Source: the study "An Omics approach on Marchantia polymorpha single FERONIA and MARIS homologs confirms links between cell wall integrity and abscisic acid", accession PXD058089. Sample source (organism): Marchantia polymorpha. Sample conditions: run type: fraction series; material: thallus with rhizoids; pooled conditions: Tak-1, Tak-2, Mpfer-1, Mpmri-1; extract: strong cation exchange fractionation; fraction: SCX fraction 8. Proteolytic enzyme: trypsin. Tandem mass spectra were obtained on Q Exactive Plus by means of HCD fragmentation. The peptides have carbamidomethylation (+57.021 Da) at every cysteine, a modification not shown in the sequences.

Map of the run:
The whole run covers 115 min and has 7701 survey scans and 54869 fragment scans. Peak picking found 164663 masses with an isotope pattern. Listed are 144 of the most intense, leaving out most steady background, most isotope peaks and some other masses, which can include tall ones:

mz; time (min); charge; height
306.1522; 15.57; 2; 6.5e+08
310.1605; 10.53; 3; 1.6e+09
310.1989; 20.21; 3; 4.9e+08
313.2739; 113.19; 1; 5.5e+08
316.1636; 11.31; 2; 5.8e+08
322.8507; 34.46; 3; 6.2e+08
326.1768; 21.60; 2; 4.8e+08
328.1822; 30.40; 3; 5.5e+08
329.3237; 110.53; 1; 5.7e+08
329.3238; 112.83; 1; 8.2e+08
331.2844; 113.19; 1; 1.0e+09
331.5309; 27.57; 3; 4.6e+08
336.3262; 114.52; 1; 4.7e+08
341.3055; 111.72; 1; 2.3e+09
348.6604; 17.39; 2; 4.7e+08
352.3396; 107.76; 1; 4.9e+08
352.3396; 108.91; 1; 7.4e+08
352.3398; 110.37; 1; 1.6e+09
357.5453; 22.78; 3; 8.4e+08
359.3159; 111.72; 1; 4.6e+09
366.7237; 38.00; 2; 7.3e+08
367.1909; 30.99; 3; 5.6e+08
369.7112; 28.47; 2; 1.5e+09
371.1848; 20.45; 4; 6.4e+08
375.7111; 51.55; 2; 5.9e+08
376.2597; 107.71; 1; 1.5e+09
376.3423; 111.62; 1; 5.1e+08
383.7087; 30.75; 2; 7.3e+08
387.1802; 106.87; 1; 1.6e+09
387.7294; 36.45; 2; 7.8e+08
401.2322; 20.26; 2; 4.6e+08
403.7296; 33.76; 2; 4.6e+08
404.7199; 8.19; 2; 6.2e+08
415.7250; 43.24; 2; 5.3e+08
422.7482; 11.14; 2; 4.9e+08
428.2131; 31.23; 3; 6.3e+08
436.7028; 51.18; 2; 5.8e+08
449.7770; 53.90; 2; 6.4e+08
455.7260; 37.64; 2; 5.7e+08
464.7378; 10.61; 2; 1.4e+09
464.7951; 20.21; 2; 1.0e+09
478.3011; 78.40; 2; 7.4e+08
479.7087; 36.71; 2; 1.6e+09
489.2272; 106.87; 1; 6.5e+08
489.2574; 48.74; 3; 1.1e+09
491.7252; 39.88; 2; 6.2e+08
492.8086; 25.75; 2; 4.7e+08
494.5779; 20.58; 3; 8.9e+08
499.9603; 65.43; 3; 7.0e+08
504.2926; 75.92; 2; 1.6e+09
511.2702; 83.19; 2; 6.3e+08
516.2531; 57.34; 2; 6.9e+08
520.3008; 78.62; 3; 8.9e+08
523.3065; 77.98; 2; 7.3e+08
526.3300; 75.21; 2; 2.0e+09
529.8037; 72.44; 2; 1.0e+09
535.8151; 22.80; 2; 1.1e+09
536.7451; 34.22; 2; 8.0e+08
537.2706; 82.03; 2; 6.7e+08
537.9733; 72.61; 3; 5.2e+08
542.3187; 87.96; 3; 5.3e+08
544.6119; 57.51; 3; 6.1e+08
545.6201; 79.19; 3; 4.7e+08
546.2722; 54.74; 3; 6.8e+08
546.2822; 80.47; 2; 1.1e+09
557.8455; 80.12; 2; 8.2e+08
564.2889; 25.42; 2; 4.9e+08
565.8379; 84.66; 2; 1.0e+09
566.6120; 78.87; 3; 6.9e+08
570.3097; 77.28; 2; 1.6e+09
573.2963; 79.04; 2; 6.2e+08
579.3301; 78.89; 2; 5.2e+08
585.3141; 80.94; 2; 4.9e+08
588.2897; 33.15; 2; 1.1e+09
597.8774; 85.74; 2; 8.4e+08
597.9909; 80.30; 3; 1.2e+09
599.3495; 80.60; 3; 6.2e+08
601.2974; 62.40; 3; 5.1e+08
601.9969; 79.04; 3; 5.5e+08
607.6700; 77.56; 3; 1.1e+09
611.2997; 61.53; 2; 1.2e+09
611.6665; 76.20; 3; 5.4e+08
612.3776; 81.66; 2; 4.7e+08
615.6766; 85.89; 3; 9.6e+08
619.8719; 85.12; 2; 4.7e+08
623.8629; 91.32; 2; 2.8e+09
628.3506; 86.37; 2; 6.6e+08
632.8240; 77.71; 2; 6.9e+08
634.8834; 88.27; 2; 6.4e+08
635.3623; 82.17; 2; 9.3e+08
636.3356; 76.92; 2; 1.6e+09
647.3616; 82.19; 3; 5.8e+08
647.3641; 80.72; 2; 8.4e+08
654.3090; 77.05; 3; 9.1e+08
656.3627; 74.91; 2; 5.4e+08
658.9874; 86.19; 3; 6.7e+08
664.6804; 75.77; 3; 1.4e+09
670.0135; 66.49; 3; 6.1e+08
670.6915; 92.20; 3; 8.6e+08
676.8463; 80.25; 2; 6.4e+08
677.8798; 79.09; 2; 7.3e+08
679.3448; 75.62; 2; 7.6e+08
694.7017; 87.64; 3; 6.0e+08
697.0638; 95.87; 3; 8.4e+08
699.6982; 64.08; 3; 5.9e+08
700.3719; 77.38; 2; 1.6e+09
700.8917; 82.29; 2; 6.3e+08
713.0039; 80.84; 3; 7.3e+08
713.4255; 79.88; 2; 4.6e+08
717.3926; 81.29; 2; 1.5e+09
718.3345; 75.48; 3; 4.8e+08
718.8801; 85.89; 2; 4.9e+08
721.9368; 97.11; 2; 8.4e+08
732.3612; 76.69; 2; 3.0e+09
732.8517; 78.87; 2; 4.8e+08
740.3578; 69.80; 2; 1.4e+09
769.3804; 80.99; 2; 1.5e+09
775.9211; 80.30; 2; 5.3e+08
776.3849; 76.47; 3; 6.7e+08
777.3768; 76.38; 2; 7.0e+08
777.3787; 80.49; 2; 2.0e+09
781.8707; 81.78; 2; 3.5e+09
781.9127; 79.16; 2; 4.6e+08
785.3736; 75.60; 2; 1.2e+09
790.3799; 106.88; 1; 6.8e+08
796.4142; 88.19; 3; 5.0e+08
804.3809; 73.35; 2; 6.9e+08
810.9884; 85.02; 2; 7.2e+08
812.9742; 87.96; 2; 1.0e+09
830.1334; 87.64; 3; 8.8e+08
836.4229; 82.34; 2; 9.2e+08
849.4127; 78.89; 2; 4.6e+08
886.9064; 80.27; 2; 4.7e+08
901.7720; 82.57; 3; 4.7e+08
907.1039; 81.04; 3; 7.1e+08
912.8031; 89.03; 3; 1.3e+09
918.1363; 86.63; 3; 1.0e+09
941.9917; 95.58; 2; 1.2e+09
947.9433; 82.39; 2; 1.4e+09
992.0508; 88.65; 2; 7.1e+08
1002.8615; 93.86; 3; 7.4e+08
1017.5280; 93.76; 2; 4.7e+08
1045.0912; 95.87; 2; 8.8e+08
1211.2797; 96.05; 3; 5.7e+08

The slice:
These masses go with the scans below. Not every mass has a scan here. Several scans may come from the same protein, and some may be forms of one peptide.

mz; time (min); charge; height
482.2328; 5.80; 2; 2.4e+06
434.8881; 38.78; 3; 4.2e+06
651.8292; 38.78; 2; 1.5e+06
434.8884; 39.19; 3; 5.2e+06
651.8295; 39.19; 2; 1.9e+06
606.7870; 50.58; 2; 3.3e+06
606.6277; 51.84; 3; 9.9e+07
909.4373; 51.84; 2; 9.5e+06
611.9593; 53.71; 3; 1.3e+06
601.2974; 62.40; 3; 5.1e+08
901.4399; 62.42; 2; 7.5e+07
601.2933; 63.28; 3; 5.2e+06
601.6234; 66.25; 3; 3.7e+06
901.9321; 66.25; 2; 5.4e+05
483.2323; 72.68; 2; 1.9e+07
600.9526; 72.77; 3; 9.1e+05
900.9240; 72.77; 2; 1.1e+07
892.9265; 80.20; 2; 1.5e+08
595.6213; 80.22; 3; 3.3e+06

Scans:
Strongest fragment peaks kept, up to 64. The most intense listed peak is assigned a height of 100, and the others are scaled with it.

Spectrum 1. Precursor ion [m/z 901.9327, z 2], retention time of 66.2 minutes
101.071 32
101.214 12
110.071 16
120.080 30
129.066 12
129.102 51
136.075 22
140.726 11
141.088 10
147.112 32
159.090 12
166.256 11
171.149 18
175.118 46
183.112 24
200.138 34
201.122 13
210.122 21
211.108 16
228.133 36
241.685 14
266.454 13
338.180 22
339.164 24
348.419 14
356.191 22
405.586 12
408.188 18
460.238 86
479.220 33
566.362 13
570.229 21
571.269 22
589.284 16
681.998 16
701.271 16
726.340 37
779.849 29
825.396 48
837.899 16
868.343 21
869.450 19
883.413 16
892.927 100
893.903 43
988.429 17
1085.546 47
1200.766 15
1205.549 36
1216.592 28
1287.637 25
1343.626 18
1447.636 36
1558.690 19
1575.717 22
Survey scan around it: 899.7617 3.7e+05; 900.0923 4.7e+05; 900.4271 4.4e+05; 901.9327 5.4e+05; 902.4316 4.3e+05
Matches:
  QVQCAMFIVHQ[Deamidated]PTDK - 99%
From: Ribulose bisphosphate carboxylase small subunit, chloroplastic (RBCS, A0A176WD83)
Peaks accounted for:
101.071 32 a1
101.214 12 ?
110.071 16 Imm-H
120.080 30 Imm-F
129.066 12 ?
129.102 51 y1-H2O
136.075 22 ?
140.726 11 ?
141.088 10 ?
147.112 32 y1
159.090 12 ?
166.256 11 ?
171.149 18 ?
175.118 46 ?
183.112 24 ?
200.138 34 a2
201.122 13 ?
210.122 21 b2-H2O
211.108 16 b2-NH3
228.133 36 b2
241.685 14 ?
266.454 13 ?
338.180 22 b3-H2O
339.164 24 b3-NH3
348.419 14 ?
356.191 22 b3
405.586 12 ?
408.188 18 ?
460.238 86 y4
479.220 33 ?
566.362 13 ?
570.229 21 b5-NH3
571.269 22 y5-H2O
589.284 16 y5
681.998 16 ?
701.271 16 b6-NH3
726.340 37 y6
779.849 29 y13-NH3²⁺
825.396 48 y7
837.899 16 y14²⁺
868.343 21 ?
869.450 19 ?
883.413 16 ?
892.927 100 precursor-H2O²⁺
893.903 43 ?
988.429 17 ?
1085.546 47 y9
1200.766 15 ?
1205.549 36 ?
1216.592 28 y10
1287.637 25 y11
1343.626 18 b11
1447.636 36 ?
1558.690 19 y13-NH3
1575.717 22 y13

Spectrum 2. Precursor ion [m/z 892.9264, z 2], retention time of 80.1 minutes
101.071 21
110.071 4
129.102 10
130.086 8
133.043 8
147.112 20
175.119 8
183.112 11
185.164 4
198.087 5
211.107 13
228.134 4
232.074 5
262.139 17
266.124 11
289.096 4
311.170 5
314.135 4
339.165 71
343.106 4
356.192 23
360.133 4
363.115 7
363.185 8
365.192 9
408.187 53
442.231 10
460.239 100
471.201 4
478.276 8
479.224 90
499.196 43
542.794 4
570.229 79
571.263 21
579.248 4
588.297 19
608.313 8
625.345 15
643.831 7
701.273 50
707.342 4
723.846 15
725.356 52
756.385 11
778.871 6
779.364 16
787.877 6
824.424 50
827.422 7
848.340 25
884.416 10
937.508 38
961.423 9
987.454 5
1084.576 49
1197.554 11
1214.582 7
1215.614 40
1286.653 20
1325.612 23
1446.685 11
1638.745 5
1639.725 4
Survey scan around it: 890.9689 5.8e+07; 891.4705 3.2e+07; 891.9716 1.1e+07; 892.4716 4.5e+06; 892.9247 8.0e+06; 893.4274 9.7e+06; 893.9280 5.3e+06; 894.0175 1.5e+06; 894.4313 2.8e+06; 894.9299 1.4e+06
Compared with scan 1, this peptide measures about 18.01 Da lighter. The peaks in common include that scan's y1 and y4. Shifted by that mass: scan 1's b11 to 1325.612.
Matches:
  [Gln->pyro-Glu]-QVQCAMFIVHQPTDK - 99%
From: Ribulose bisphosphate carboxylase small subunit, chloroplastic (RBCS, A0A176WD83)
Peaks accounted for:
101.071 21 Imm-Q
110.071 4 Imm-H
129.102 10 y1-H2O
130.086 8 y1-NH3
133.043 8 Imm-C(cam)
147.112 20 y1
175.119 8 ?
183.112 11 a2
185.164 4 ?
198.087 5 ?
211.107 13 b2
228.134 4 internal VQ
232.074 5 internal CA
262.139 17 y2
266.124 11 internal HQ
289.096 4 internal QC
311.170 5 a3
314.135 4 internal PTD
339.165 71 b3
343.106 4 ?
356.192 23 ?
360.133 4 internal QCA
363.115 7 internal CAM
363.185 8 y3
365.192 9 internal VHQ
408.187 53 ?
442.231 10 y4-H2O
460.239 100 y4
471.201 4 a4
478.276 8 internal IVHQ
479.224 90 ?
499.196 43 b4
542.794 4 y9²⁺
570.229 79 b5
571.263 21 ?
579.248 4 ?
588.297 19 y5
608.313 8 y10²⁺
625.345 15 ?
643.831 7 y11²⁺
701.273 50 b6
707.342 4 y6-H2O
723.846 15 y12²⁺
725.356 52 y6
756.385 11 ?
778.871 6 y13-H2O²⁺
779.364 16 y13-NH3²⁺
787.877 6 y13²⁺
824.424 50 y7
827.422 7 ?
848.340 25 b7
884.416 10 precursor-NH3²⁺
937.508 38 y8
961.423 9 b8
987.454 5 ?
1084.576 49 y9
1197.554 11 b10
1214.582 7 ?
1215.614 40 y10
1286.653 20 y11
1325.612 23 b11
1446.685 11 y12
1638.745 5 b14
1639.725 4 ?

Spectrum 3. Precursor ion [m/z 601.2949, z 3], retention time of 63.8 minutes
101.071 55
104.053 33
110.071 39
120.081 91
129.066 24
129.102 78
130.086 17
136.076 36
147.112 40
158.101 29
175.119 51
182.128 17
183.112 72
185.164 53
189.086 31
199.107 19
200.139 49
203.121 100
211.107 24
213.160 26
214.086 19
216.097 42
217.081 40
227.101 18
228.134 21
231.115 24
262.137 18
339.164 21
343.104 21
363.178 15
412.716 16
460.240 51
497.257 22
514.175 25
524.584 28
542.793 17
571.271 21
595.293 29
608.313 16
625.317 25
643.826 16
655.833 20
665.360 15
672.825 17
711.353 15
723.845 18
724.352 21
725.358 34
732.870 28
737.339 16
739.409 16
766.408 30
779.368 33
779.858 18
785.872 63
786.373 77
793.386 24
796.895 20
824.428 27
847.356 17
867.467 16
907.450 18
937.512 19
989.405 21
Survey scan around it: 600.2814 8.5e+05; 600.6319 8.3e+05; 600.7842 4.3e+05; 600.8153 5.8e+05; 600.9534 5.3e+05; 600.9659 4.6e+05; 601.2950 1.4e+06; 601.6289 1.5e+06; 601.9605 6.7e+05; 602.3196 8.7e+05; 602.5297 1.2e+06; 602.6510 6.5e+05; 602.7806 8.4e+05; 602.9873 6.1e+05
Compared with scan 1, this peptide measures about 0.99 Da lighter. The peaks in common include scan 1's b2, y1 and y4. Moved by the same mass: scan 1's y6 to 725.358.
Matches:
  QVQCAMFIVHQPTDK - 99%
From: Ribulose bisphosphate carboxylase small subunit, chloroplastic (RBCS, A0A176WD83)
Peaks accounted for:
101.071 55 a1
104.053 33 Imm-M
110.071 39 Imm-H
120.081 91 Imm-F
129.066 24 ?
129.102 78 y1-H2O
130.086 17 y1-NH3
136.076 36 ?
147.112 40 y1
158.101 29 ?
175.119 51 ?
182.128 17 ?
183.112 72 ?
185.164 53 ?
189.086 31 ?
199.107 19 ?
200.139 49 a2
203.121 100 ?
211.107 24 b2-NH3
213.160 26 ?
214.086 19 ?
216.097 42 ?
217.081 40 ?
227.101 18 ?
228.134 21 b2
231.115 24 ?
262.137 18 y2
339.164 21 b3-NH3
343.104 21 ?
363.178 15 y6²⁺
412.716 16 y7²⁺
460.240 51 y4
497.257 22 ?
514.175 25 ?
524.584 28 ?
542.793 17 y9²⁺
571.271 21 y5-NH3
595.293 29 precursor-H2O³⁺
608.313 16 y10²⁺
625.317 25 ?
643.826 16 y11²⁺
655.833 20 ?
665.360 15 ?
672.825 17 ?
711.353 15 b12-H2O²⁺
723.845 18 y12²⁺
724.352 21 y12²⁺ 13C
725.358 34 y6
732.870 28 ?
737.339 16 ?
739.409 16 ?
766.408 30 ?
779.368 33 y13-NH3²⁺
779.858 18 ?
785.872 63 ?
786.373 77 ?
793.386 24 ?
796.895 20 ?
824.428 27 y7
847.356 17 b7-H2O
867.467 16 ?
907.450 18 ?
937.512 19 y8
989.405 21 ?

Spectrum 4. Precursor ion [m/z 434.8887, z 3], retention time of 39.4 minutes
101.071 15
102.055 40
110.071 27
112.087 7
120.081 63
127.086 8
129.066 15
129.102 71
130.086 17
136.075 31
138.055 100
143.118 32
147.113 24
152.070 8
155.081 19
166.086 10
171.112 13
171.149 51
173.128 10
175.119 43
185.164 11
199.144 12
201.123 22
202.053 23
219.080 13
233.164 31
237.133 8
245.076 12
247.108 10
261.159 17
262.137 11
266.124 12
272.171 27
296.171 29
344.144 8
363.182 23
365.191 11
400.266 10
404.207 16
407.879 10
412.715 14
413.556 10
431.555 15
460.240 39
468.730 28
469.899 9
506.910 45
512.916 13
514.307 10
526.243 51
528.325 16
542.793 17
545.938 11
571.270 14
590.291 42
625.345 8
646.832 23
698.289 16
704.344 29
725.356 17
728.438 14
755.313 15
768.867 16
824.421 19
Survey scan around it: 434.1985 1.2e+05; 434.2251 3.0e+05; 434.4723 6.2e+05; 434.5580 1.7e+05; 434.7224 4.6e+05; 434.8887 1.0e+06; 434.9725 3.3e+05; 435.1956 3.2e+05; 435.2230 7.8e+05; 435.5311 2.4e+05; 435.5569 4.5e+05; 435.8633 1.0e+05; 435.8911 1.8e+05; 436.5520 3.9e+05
Against scan 3, this peptide measures about 499.22 Da lighter. Shared peaks include that scan's y1, y2, y4, y6, y7, y7²⁺ and y9²⁺.
Matches:
  AM[Oxidation]FIVHQPTDK - 99%
From: Ribulose bisphosphate carboxylase small subunit, chloroplastic (RBCS, A0A176WD83)
Peaks accounted for:
101.071 15 Imm-Q
102.055 40 ?
110.071 27 Imm-H
112.087 7 ?
120.081 63 Imm-F
127.086 8 ?
129.066 15 ?
129.102 71 y1-H2O
130.086 17 y1-NH3
136.075 31 ?
138.055 100 ?
143.118 32 ?
147.113 24 y1
152.070 8 ?
155.081 19 b2-CH4SO
166.086 10 ?
171.112 13 ?
171.149 51 ?
173.128 10 ?
175.119 43 ?
185.164 11 ?
199.144 12 ?
201.123 22 ?
202.053 23 ?
219.080 13 b2
233.164 31 ?
237.133 8 ?
245.076 12 ?
247.108 10 ?
261.159 17 ?
262.137 11 y2
266.124 12 ?
272.171 27 ?
296.171 29 ?
344.144 8 ?
363.182 23 y3
365.191 11 internal VHQ
400.266 10 ?
404.207 16 y7-NH3²⁺
407.879 10 ?
412.715 14 y7²⁺
413.556 10 precursor-CH4SO³⁺
431.555 15 ?
460.240 39 y4
468.730 28 ?
469.899 9 ?
506.910 45 ?
512.916 13 ?
514.307 10 ?
526.243 51 ?
528.325 16 ?
542.793 17 y9²⁺
545.938 11 ?
571.270 14 y5-NH3
590.291 42 ?
625.345 8 ?
646.832 23 ?
698.289 16 ?
704.344 29 ?
725.356 17 y6
728.438 14 ?
755.313 15 ?
768.867 16 ?
824.421 19 y7

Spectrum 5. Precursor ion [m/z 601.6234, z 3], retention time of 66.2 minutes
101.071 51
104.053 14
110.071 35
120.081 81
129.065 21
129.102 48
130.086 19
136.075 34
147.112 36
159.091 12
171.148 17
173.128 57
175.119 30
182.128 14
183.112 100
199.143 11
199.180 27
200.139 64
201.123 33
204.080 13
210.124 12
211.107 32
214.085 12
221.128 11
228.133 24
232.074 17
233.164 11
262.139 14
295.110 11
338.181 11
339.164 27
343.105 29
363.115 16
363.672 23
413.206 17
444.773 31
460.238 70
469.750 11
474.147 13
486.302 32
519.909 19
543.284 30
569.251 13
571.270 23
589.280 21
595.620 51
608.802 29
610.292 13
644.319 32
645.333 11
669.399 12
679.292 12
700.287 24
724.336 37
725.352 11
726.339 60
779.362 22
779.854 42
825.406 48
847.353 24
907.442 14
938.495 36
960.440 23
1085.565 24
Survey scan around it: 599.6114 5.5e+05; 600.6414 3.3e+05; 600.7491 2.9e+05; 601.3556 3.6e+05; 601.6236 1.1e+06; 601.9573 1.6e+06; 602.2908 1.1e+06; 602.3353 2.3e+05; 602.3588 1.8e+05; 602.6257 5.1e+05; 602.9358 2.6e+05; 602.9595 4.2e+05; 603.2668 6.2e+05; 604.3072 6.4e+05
The same neutral mass as scan 1, at another charge and at about the same time. Shared peaks include that scan's b2, y1, y4, y5, y6, y7 and y9.
Matches:
  QVQCAMFIVHQ[Deamidated]PTDK - 99%
From: Ribulose bisphosphate carboxylase small subunit, chloroplastic (RBCS, A0A176WD83)
Peaks accounted for:
101.071 51 a1
104.053 14 Imm-M
110.071 35 Imm-H
120.081 81 Imm-F
129.065 21 ?
129.102 48 y1-H2O
130.086 19 y1-NH3
136.075 34 ?
147.112 36 y1
159.091 12 ?
171.148 17 ?
173.128 57 ?
175.119 30 ?
182.128 14 ?
183.112 100 ?
199.143 11 ?
199.180 27 ?
200.139 64 a2
201.123 33 ?
204.080 13 internal CA-CO
210.124 12 b2-H2O
211.107 32 b2-NH3
214.085 12 ?
221.128 11 ?
228.133 24 b2
232.074 17 internal CA
233.164 11 ?
262.139 14 y2
295.110 11 ?
338.181 11 b3-H2O
339.164 27 b3-NH3
343.105 29 ?
363.115 16 internal CAM
363.672 23 y6²⁺
413.206 17 y7²⁺
444.773 31 ?
460.238 70 y4
469.750 11 y8²⁺
474.147 13 ?
486.302 32 ?
519.909 19 ?
543.284 30 y9²⁺
569.251 13 b5-H2O
571.270 23 y5-H2O
589.280 21 y5
595.620 51 precursor-H2O³⁺
608.802 29 y10²⁺
610.292 13 ?
644.319 32 y11²⁺
645.333 11 ?
669.399 12 ?
679.292 12 ?
700.287 24 b6-H2O
724.336 37 y12²⁺
725.352 11 ?
726.339 60 y6
779.362 22 y13-H2O²⁺
779.854 42 y13-NH3²⁺
825.406 48 y7
847.353 24 b7-H2O
907.442 14 ?
938.495 36 y8
960.440 23 b8-H2O
1085.565 24 y9

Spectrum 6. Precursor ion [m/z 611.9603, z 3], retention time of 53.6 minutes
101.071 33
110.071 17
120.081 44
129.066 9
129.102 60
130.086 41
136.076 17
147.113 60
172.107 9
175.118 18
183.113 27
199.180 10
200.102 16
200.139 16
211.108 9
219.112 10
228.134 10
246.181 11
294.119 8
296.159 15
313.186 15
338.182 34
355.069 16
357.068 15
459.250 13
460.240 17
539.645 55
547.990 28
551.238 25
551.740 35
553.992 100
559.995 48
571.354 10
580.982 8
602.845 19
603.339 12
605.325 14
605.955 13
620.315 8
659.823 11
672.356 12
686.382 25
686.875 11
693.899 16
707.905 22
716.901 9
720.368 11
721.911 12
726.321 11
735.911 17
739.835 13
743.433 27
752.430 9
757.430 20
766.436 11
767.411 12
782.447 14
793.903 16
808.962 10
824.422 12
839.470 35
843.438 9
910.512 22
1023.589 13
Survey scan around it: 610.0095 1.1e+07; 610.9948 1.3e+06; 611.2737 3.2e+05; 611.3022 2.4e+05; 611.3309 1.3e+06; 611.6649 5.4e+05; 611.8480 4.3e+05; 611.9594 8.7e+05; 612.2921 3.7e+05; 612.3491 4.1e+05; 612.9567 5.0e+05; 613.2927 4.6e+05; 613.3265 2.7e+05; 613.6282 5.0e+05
Matches:
  QVQCAM[Dioxidation]FIVHQPTDK - 40%
  something unlisted - 60%
From: Ribulose bisphosphate carboxylase small subunit, chloroplastic (RBCS, A0A176WD83), if the peptide is right
Peaks accounted for:
101.071 33 a1
110.071 17 Imm-H
120.081 44 Imm-F
129.066 9 ?
129.102 60 y1-H2O
130.086 41 y1-NH3
136.076 17 ?
147.113 60 y1
172.107 9 ?
175.118 18 ?
183.113 27 ?
199.180 10 ?
200.102 16 ?
200.139 16 a2
211.108 9 b2-NH3
219.112 10 ?
228.134 10 b2
246.181 11 ?
294.119 8 ?
296.159 15 ?
313.186 15 ?
338.182 34 b3-H2O
355.069 16 ?
357.068 15 ?
459.250 13 ?
460.240 17 y4
539.645 55 ?
547.990 28 ?
551.238 25 ?
551.740 35 ?
553.992 100 ?
559.995 48 ?
571.354 10 ?
580.982 8 ?
602.845 19 ?
603.339 12 ?
605.325 14 ?
605.955 13 precursor-H2O³⁺
620.315 8 ?
659.823 11 y11²⁺
672.356 12 ?
686.382 25 ?
686.875 11 ?
693.899 16 ?
707.905 22 ?
716.901 9 ?
720.368 11 ?
721.911 12 ?
726.321 11 ?
735.911 17 ?
739.835 13 y12²⁺
743.433 27 ?
752.430 9 ?
757.430 20 ?
766.436 11 ?
767.411 12 ?
782.447 14 ?
793.903 16 ?
808.962 10 ?
824.422 12 y7
839.470 35 ?
843.438 9 ?
910.512 22 ?
1023.589 13 ?

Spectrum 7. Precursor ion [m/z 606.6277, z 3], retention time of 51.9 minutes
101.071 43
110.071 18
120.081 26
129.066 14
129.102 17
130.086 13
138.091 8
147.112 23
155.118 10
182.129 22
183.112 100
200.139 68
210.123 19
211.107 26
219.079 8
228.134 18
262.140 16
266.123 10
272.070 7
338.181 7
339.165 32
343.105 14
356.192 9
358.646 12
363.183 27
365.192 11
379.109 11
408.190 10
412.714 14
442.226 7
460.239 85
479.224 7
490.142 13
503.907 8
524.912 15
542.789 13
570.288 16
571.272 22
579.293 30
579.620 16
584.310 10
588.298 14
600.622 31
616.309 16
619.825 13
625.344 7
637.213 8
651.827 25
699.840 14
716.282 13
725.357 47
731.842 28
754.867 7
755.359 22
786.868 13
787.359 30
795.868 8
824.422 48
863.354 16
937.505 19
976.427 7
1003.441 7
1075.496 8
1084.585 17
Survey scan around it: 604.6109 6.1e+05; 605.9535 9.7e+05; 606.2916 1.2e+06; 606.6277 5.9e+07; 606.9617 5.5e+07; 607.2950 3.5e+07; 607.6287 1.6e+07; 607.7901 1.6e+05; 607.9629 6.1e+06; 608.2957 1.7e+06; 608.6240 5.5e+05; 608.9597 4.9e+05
Relative to scan 3, the neutral mass is about 16.00 Da heavier. Recurring here: that scan's y1, y2, y4, y6, y7, y7²⁺, y8 and y9²⁺. Shifted by that mass, divided by the ion's charge: that scan's y10²⁺ to 616.309, y11²⁺ to 651.827, y12²⁺ to 731.842.
Matches:
  QVQCAM[Oxidation]FIVHQPTDK - 99%
From: Ribulose bisphosphate carboxylase small subunit, chloroplastic (RBCS, A0A176WD83)
Peaks accounted for:
101.071 43 a1
110.071 18 Imm-H
120.081 26 Imm-F
129.066 14 ?
129.102 17 y1-H2O
130.086 13 y1-NH3
138.091 8 ?
147.112 23 y1
155.118 10 ?
182.129 22 ?
183.112 100 ?
200.139 68 a2
210.123 19 b2-H2O
211.107 26 b2-NH3
219.079 8 internal AM[Oxidation]
228.134 18 b2
262.140 16 y2
266.123 10 internal HQ
272.070 7 ?
338.181 7 b3-H2O
339.165 32 b3-NH3
343.105 14 ?
356.192 9 b3
358.646 12 ?
363.183 27 y3
365.192 11 internal VHQ
379.109 11 internal CAM[Oxidation]
408.190 10 ?
412.714 14 y7²⁺
442.226 7 y4-H2O
460.239 85 y4
479.224 7 ?
490.142 13 ?
503.907 8 ?
524.912 15 ?
542.789 13 y9²⁺
570.288 16 y5-H2O
571.272 22 y5-NH3
579.293 30 ?
579.620 16 ?
584.310 10 y10-CH4SO²⁺
588.298 14 y5
600.622 31 precursor-H2O³⁺
616.309 16 y10²⁺
619.825 13 y11-CH4SO²⁺
625.344 7 ?
637.213 8 ?
651.827 25 y11²⁺
699.840 14 y12-CH4SO²⁺
716.282 13 b6-H2O
725.357 47 y6
731.842 28 y12²⁺
754.867 7 ?
755.359 22 ?
786.868 13 y13-H2O²⁺
787.359 30 y13-NH3²⁺
795.868 8 y13²⁺
824.422 48 y7
863.354 16 b7-H2O
937.505 19 y8
976.427 7 b8-H2O
1003.441 7 ?
1075.496 8 b9-H2O
1084.585 17 y9

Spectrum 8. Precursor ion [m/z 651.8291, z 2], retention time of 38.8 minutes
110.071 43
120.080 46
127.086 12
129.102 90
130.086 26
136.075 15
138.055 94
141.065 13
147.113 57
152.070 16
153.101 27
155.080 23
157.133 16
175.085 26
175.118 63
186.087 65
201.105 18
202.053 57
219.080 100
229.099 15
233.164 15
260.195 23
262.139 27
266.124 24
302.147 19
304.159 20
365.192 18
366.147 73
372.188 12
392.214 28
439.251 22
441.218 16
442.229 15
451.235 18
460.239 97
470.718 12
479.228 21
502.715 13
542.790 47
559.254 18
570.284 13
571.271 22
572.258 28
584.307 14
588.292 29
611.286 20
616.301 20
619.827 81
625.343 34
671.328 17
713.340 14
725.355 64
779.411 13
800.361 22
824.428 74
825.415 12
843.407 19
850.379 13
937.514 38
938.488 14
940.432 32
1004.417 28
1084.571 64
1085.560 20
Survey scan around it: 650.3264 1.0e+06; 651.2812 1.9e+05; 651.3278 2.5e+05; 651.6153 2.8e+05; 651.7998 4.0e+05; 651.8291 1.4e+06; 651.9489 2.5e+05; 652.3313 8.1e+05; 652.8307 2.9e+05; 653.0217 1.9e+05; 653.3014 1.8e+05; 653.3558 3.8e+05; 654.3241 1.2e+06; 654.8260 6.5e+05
The same neutral mass as scan 4, in a different charge state. The peaks in common include scan 4's b2, y1, y2, y4, y6, y7 and y9²⁺.
Matches:
  AM[Oxidation]FIVHQPTDK - 99%
From: Ribulose bisphosphate carboxylase small subunit, chloroplastic (RBCS, A0A176WD83)
Peaks accounted for:
110.071 43 Imm-H
120.080 46 Imm-F
127.086 12 ?
129.102 90 y1-H2O
130.086 26 y1-NH3
136.075 15 ?
138.055 94 ?
141.065 13 ?
147.113 57 y1
152.070 16 ?
153.101 27 ?
155.080 23 b2-CH4SO
157.133 16 ?
175.085 26 ?
175.118 63 ?
186.087 65 ?
201.105 18 ?
202.053 57 ?
219.080 100 b2
229.099 15 ?
233.164 15 ?
260.195 23 ?
262.139 27 y2
266.124 24 internal HQ
302.147 19 b3-CH4SO
304.159 20 ?
365.192 18 internal VHQ
366.147 73 b3
372.188 12 ?
392.214 28 ?
439.251 22 ?
441.218 16 ?
442.229 15 y4-H2O
451.235 18 a4
460.239 97 y4
470.718 12 ?
479.228 21 b4
502.715 13 ?
542.790 47 y9²⁺
559.254 18 ?
570.284 13 y5-H2O
571.271 22 y5-NH3
572.258 28 ?
584.307 14 y10-CH4SO²⁺
588.292 29 y5
611.286 20 ?
616.301 20 y10²⁺
619.827 81 precursor-CH4SO²⁺
625.343 34 ?
671.328 17 ?
713.340 14 ?
725.355 64 y6
779.411 13 b7-CH4SO
800.361 22 ?
824.428 74 y7
825.415 12 b7-H2O
843.407 19 b7
850.379 13 ?
937.514 38 y8
938.488 14 ?
940.432 32 ?
1004.417 28 ?
1084.571 64 y9
1085.560 20 ?

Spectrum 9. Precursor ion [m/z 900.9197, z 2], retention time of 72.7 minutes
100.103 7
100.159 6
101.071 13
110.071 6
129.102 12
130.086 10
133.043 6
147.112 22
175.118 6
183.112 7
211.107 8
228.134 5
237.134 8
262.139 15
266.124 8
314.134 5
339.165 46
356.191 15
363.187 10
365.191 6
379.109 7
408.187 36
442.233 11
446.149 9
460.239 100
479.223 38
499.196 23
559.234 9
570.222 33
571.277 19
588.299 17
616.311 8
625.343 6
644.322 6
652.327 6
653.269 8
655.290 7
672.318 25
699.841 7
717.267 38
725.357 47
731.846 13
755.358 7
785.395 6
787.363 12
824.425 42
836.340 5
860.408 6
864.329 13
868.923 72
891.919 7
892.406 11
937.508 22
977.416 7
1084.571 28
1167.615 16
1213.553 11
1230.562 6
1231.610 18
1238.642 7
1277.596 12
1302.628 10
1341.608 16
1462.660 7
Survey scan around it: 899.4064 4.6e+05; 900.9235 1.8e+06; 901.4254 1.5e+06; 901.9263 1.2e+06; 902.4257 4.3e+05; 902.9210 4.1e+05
Compared with scan 2, the neutral mass is about 15.99 Da heavier. Recurring here: scan 2's y2, y3, y4, y5, y6, y7, y8 and y9. Shifted by that mass: scan 2's b6 to 717.267, b7 to 864.329, b8 to 977.416, b10 to 1213.553, b11 to 1341.608.
Matches:
  [Gln->pyro-Glu]-QVQCAM[Oxidation]FIVHQPTDK - 90%
From: Ribulose bisphosphate carboxylase small subunit, chloroplastic (RBCS, A0A176WD83)
Peaks accounted for:
100.103 7 ?
100.159 6 ?
101.071 13 Imm-Q
110.071 6 Imm-H
129.102 12 y1-H2O
130.086 10 y1-NH3
133.043 6 Imm-C(cam)
147.112 22 y1
175.118 6 ?
183.112 7 a2
211.107 8 b2
228.134 5 internal VQ
237.134 8 internal VH
262.139 15 y2
266.124 8 internal HQ
314.134 5 internal PTD
339.165 46 b3
356.191 15 ?
363.187 10 y3
365.191 6 internal VHQ
379.109 7 internal CAM[Oxidation]
408.187 36 ?
442.233 11 y4-H2O
446.149 9 ?
460.239 100 y4
479.223 38 ?
499.196 23 b4
559.234 9 ?
570.222 33 ?
571.277 19 y5-NH3
588.299 17 y5
616.311 8 y10²⁺
625.343 6 ?
644.322 6 ?
652.327 6 ?
653.269 8 b6-CH4SO
655.290 7 ?
672.318 25 ?
699.841 7 y12-CH4SO²⁺
717.267 38 b6
725.357 47 y6
731.846 13 y12²⁺
755.358 7 ?
785.395 6 ?
787.363 12 y13-NH3²⁺
824.425 42 y7
836.340 5 a7
860.408 6 ?
864.329 13 b7
868.923 72 precursor-CH4SO²⁺
891.919 7 precursor-H2O²⁺
892.406 11 precursor-NH3²⁺
937.508 22 y8
977.416 7 b8
1084.571 28 y9
1167.615 16 y10-CH4SO
1213.553 11 b10
1230.562 6 ?
1231.610 18 y10
1238.642 7 y11-CH4SO
1277.596 12 ?
1302.628 10 ?
1341.608 16 b11
1462.660 7 y12

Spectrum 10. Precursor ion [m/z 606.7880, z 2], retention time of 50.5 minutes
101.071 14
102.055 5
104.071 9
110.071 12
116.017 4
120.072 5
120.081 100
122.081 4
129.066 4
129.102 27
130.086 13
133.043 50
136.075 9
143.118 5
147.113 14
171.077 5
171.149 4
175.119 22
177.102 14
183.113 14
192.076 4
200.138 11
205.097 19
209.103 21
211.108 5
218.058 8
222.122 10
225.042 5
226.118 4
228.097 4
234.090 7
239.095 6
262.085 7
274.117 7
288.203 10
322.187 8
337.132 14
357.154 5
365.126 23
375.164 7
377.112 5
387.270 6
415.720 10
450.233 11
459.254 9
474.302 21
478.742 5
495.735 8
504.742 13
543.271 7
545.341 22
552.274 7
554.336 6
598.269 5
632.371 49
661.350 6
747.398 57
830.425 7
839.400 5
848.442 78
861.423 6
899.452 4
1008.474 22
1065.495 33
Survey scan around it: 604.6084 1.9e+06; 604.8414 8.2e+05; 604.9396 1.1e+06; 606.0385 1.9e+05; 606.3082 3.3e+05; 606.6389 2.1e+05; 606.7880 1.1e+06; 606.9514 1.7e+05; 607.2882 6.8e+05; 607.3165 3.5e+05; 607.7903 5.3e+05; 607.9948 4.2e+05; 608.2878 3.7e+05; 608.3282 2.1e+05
Matches:
  FGCTDSASVLR - 99%
From: Ribulose bisphosphate carboxylase small subunit, chloroplastic (RBCS, A0A176WD83)
Peaks accounted for:
101.071 14 ?
102.055 5 ?
104.071 9 ?
110.071 12 ?
116.017 4 ?
120.072 5 ?
120.081 100 Imm-F
122.081 4 ?
129.066 4 ?
129.102 27 ?
130.086 13 ?
133.043 50 Imm-C(cam)
136.075 9 ?
143.118 5 ?
147.113 14 ?
171.077 5 ?
171.149 4 ?
175.119 22 y1
177.102 14 a2
183.113 14 ?
192.076 4 ?
200.138 11 ?
205.097 19 b2
209.103 21 ?
211.108 5 ?
218.058 8 internal GC
222.122 10 ?
225.042 5 ?
226.118 4 ?
228.097 4 ?
234.090 7 internal CT-CO
239.095 6 ?
262.085 7 internal CT
274.117 7 ?
288.203 10 y2
322.187 8 ?
337.132 14 a3
357.154 5 ?
365.126 23 b3
375.164 7 ?
377.112 5 internal CTD
387.270 6 y3
415.720 10 y8-H2O²⁺
450.233 11 ?
459.254 9 ?
474.302 21 y4
478.742 5 ?
495.735 8 y9-H2O²⁺
504.742 13 y9²⁺
543.271 7 ?
545.341 22 y5
552.274 7 ?
554.336 6 ?
598.269 5 precursor-NH3²⁺
632.371 49 y6
661.350 6 ?
747.398 57 y7
830.425 7 ?
839.400 5 ?
848.442 78 y8
861.423 6 ?
899.452 4 ?
1008.474 22 y9
1065.495 33 y10

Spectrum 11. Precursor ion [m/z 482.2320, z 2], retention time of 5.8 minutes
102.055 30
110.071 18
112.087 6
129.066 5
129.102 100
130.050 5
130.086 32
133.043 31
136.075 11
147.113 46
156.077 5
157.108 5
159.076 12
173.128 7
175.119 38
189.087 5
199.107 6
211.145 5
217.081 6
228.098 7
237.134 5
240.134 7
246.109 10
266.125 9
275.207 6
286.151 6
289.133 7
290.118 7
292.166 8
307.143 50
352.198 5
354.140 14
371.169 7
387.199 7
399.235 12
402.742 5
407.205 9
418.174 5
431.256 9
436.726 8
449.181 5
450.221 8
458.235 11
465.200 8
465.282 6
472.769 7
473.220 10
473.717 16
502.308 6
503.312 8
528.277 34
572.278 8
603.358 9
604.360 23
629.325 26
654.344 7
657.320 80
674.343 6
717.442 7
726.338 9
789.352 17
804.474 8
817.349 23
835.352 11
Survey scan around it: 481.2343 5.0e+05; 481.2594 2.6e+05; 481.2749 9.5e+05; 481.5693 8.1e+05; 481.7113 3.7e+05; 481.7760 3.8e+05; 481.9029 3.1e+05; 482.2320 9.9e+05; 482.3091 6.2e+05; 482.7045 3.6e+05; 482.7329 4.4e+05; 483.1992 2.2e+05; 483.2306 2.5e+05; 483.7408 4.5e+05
Matches:
  REIEECK - 98%
From: Ribulose bisphosphate carboxylase small subunit, chloroplastic (RBCS, A0A176WD83)
Peaks accounted for:
102.055 30 Imm-E
110.071 18 ?
112.087 6 Imm-R-NH3
129.066 5 ?
129.102 100 y1-H2O
130.050 5 ?
130.086 32 y1-NH3
133.043 31 Imm-C(cam)
136.075 11 ?
147.113 46 y1
156.077 5 ?
157.108 5 ?
159.076 12 ?
173.128 7 ?
175.119 38 ?
189.087 5 ?
199.107 6 ?
211.145 5 ?
217.081 6 ?
228.098 7 ?
237.134 5 ?
240.134 7 ?
246.109 10 ?
266.125 9 ?
275.207 6 ?
286.151 6 b2
289.133 7 y2-H2O
290.118 7 y2-NH3
292.166 8 ?
307.143 50 y2
352.198 5 ?
354.140 14 ?
371.169 7 ?
387.199 7 ?
399.235 12 b3
402.742 5 ?
407.205 9 ?
418.174 5 y3-H2O
431.256 9 ?
436.726 8 ?
449.181 5 ?
450.221 8 ?
458.235 11 ?
465.200 8 ?
465.282 6 ?
472.769 7 ?
473.220 10 ?
473.717 16 precursor-NH3²⁺
502.308 6 ?
503.312 8 ?
528.277 34 b4
572.278 8 ?
603.358 9 ?
604.360 23 ?
629.325 26 a5
654.344 7 ?
657.320 80 b5
674.343 6 ?
717.442 7 ?
726.338 9 ?
789.352 17 a6
804.474 8 ?
817.349 23 b6
835.352 11 ?

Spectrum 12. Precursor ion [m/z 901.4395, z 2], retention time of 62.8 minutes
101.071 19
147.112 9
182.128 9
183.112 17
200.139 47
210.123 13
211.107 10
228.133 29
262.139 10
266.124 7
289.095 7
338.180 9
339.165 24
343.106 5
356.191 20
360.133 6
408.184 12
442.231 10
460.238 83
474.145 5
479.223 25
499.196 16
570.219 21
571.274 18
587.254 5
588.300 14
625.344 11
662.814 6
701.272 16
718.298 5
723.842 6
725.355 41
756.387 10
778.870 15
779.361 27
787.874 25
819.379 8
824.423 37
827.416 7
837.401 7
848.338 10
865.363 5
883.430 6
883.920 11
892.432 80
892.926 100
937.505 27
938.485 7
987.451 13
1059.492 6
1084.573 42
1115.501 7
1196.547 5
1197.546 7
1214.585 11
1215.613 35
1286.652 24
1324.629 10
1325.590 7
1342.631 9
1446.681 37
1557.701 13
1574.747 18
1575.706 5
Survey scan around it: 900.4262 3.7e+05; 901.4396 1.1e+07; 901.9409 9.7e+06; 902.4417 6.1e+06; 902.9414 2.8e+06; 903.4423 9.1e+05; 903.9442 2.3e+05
Same neutral mass as scan 3, at another charge. Shared peaks include that scan's b2, y1, y2, y4, y6, y7, y8 and y12²⁺.
Matches:
  QVQCAMFIVHQPTDK - 99%
From: Ribulose bisphosphate carboxylase small subunit, chloroplastic (RBCS, A0A176WD83)
Peaks accounted for:
101.071 19 a1
147.112 9 y1
182.128 9 ?
183.112 17 ?
200.139 47 a2
210.123 13 b2-H2O
211.107 10 b2-NH3
228.133 29 b2
262.139 10 y2
266.124 7 internal HQ
289.095 7 internal QC
338.180 9 b3-H2O
339.165 24 b3-NH3
343.106 5 ?
356.191 20 b3
360.133 6 internal QCA
408.184 12 ?
442.231 10 y4-H2O
460.238 83 y4
474.145 5 ?
479.223 25 ?
499.196 16 b4-NH3
570.219 21 ?
571.274 18 y5-NH3
587.254 5 b5
588.300 14 y5
625.344 11 ?
662.814 6 b11-H2O²⁺
701.272 16 b6-NH3
718.298 5 b6
723.842 6 y12²⁺
725.355 41 y6
756.387 10 ?
778.870 15 y13-H2O²⁺
779.361 27 y13-NH3²⁺
787.874 25 y13²⁺
819.379 8 b14-H2O²⁺
824.423 37 y7
827.416 7 ?
837.401 7 y14²⁺
848.338 10 b7-NH3
865.363 5 b7
883.430 6 ?
883.920 11 ?
892.432 80 precursor-H2O²⁺
892.926 100 precursor-NH3²⁺
937.505 27 y8
938.485 7 ?
987.451 13 ?
1059.492 6 ?
1084.573 42 y9
1115.501 7 ?
1196.547 5 ?
1197.546 7 b10-NH3
1214.585 11 b10
1215.613 35 y10
1286.652 24 y11
1324.629 10 b11-H2O
1325.590 7 ?
1342.631 9 b11
1446.681 37 y12
1557.701 13 y13-NH3
1574.747 18 y13
1575.706 5 ?

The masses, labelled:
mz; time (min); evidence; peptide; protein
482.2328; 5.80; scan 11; REIEECK; RBCS
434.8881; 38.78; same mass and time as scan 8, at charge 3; AM[Oxidation]FIVHQPTDK; RBCS
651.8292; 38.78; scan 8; AM[Oxidation]FIVHQPTDK; RBCS
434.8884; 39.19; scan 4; AM[Oxidation]FIVHQPTDK; RBCS
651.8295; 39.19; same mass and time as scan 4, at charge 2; AM[Oxidation]FIVHQPTDK; RBCS
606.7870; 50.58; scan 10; FGCTDSASVLR; RBCS
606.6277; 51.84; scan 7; QVQCAM[Oxidation]FIVHQPTDK; RBCS
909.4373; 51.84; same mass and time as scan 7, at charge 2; QVQCAM[Oxidation]FIVHQPTDK; RBCS
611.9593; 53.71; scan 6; QVQCAM[Dioxidation]FIVHQPTDK (only a guess); RBCS, if the peptide is right
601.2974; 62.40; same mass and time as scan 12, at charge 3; QVQCAMFIVHQPTDK; RBCS
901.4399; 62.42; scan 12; QVQCAMFIVHQPTDK; RBCS
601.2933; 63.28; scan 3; QVQCAMFIVHQPTDK; RBCS
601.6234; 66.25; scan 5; QVQCAMFIVHQ[Deamidated]PTDK; RBCS
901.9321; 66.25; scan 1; QVQCAMFIVHQ[Deamidated]PTDK; RBCS
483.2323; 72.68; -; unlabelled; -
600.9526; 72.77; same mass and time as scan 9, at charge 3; [Gln->pyro-Glu]-QVQCAM[Oxidation]FIVHQPTDK; RBCS
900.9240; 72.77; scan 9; [Gln->pyro-Glu]-QVQCAM[Oxidation]FIVHQPTDK; RBCS
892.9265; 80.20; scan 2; [Gln->pyro-Glu]-QVQCAMFIVHQPTDK; RBCS
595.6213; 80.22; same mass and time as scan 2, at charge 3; [Gln->pyro-Glu]-QVQCAMFIVHQPTDK; RBCS

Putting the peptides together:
- Scans 1, 2, 3, 4, 5, 7, 8, 9, 10, 11 and 12: 4 peptides of Ribulose bisphosphate carboxylase small subunit, chloroplastic (RBCS, A0A176WD83). These scans cover residues 133-149 and 168-182 of its 182 residues. Scan 6 may belong here too.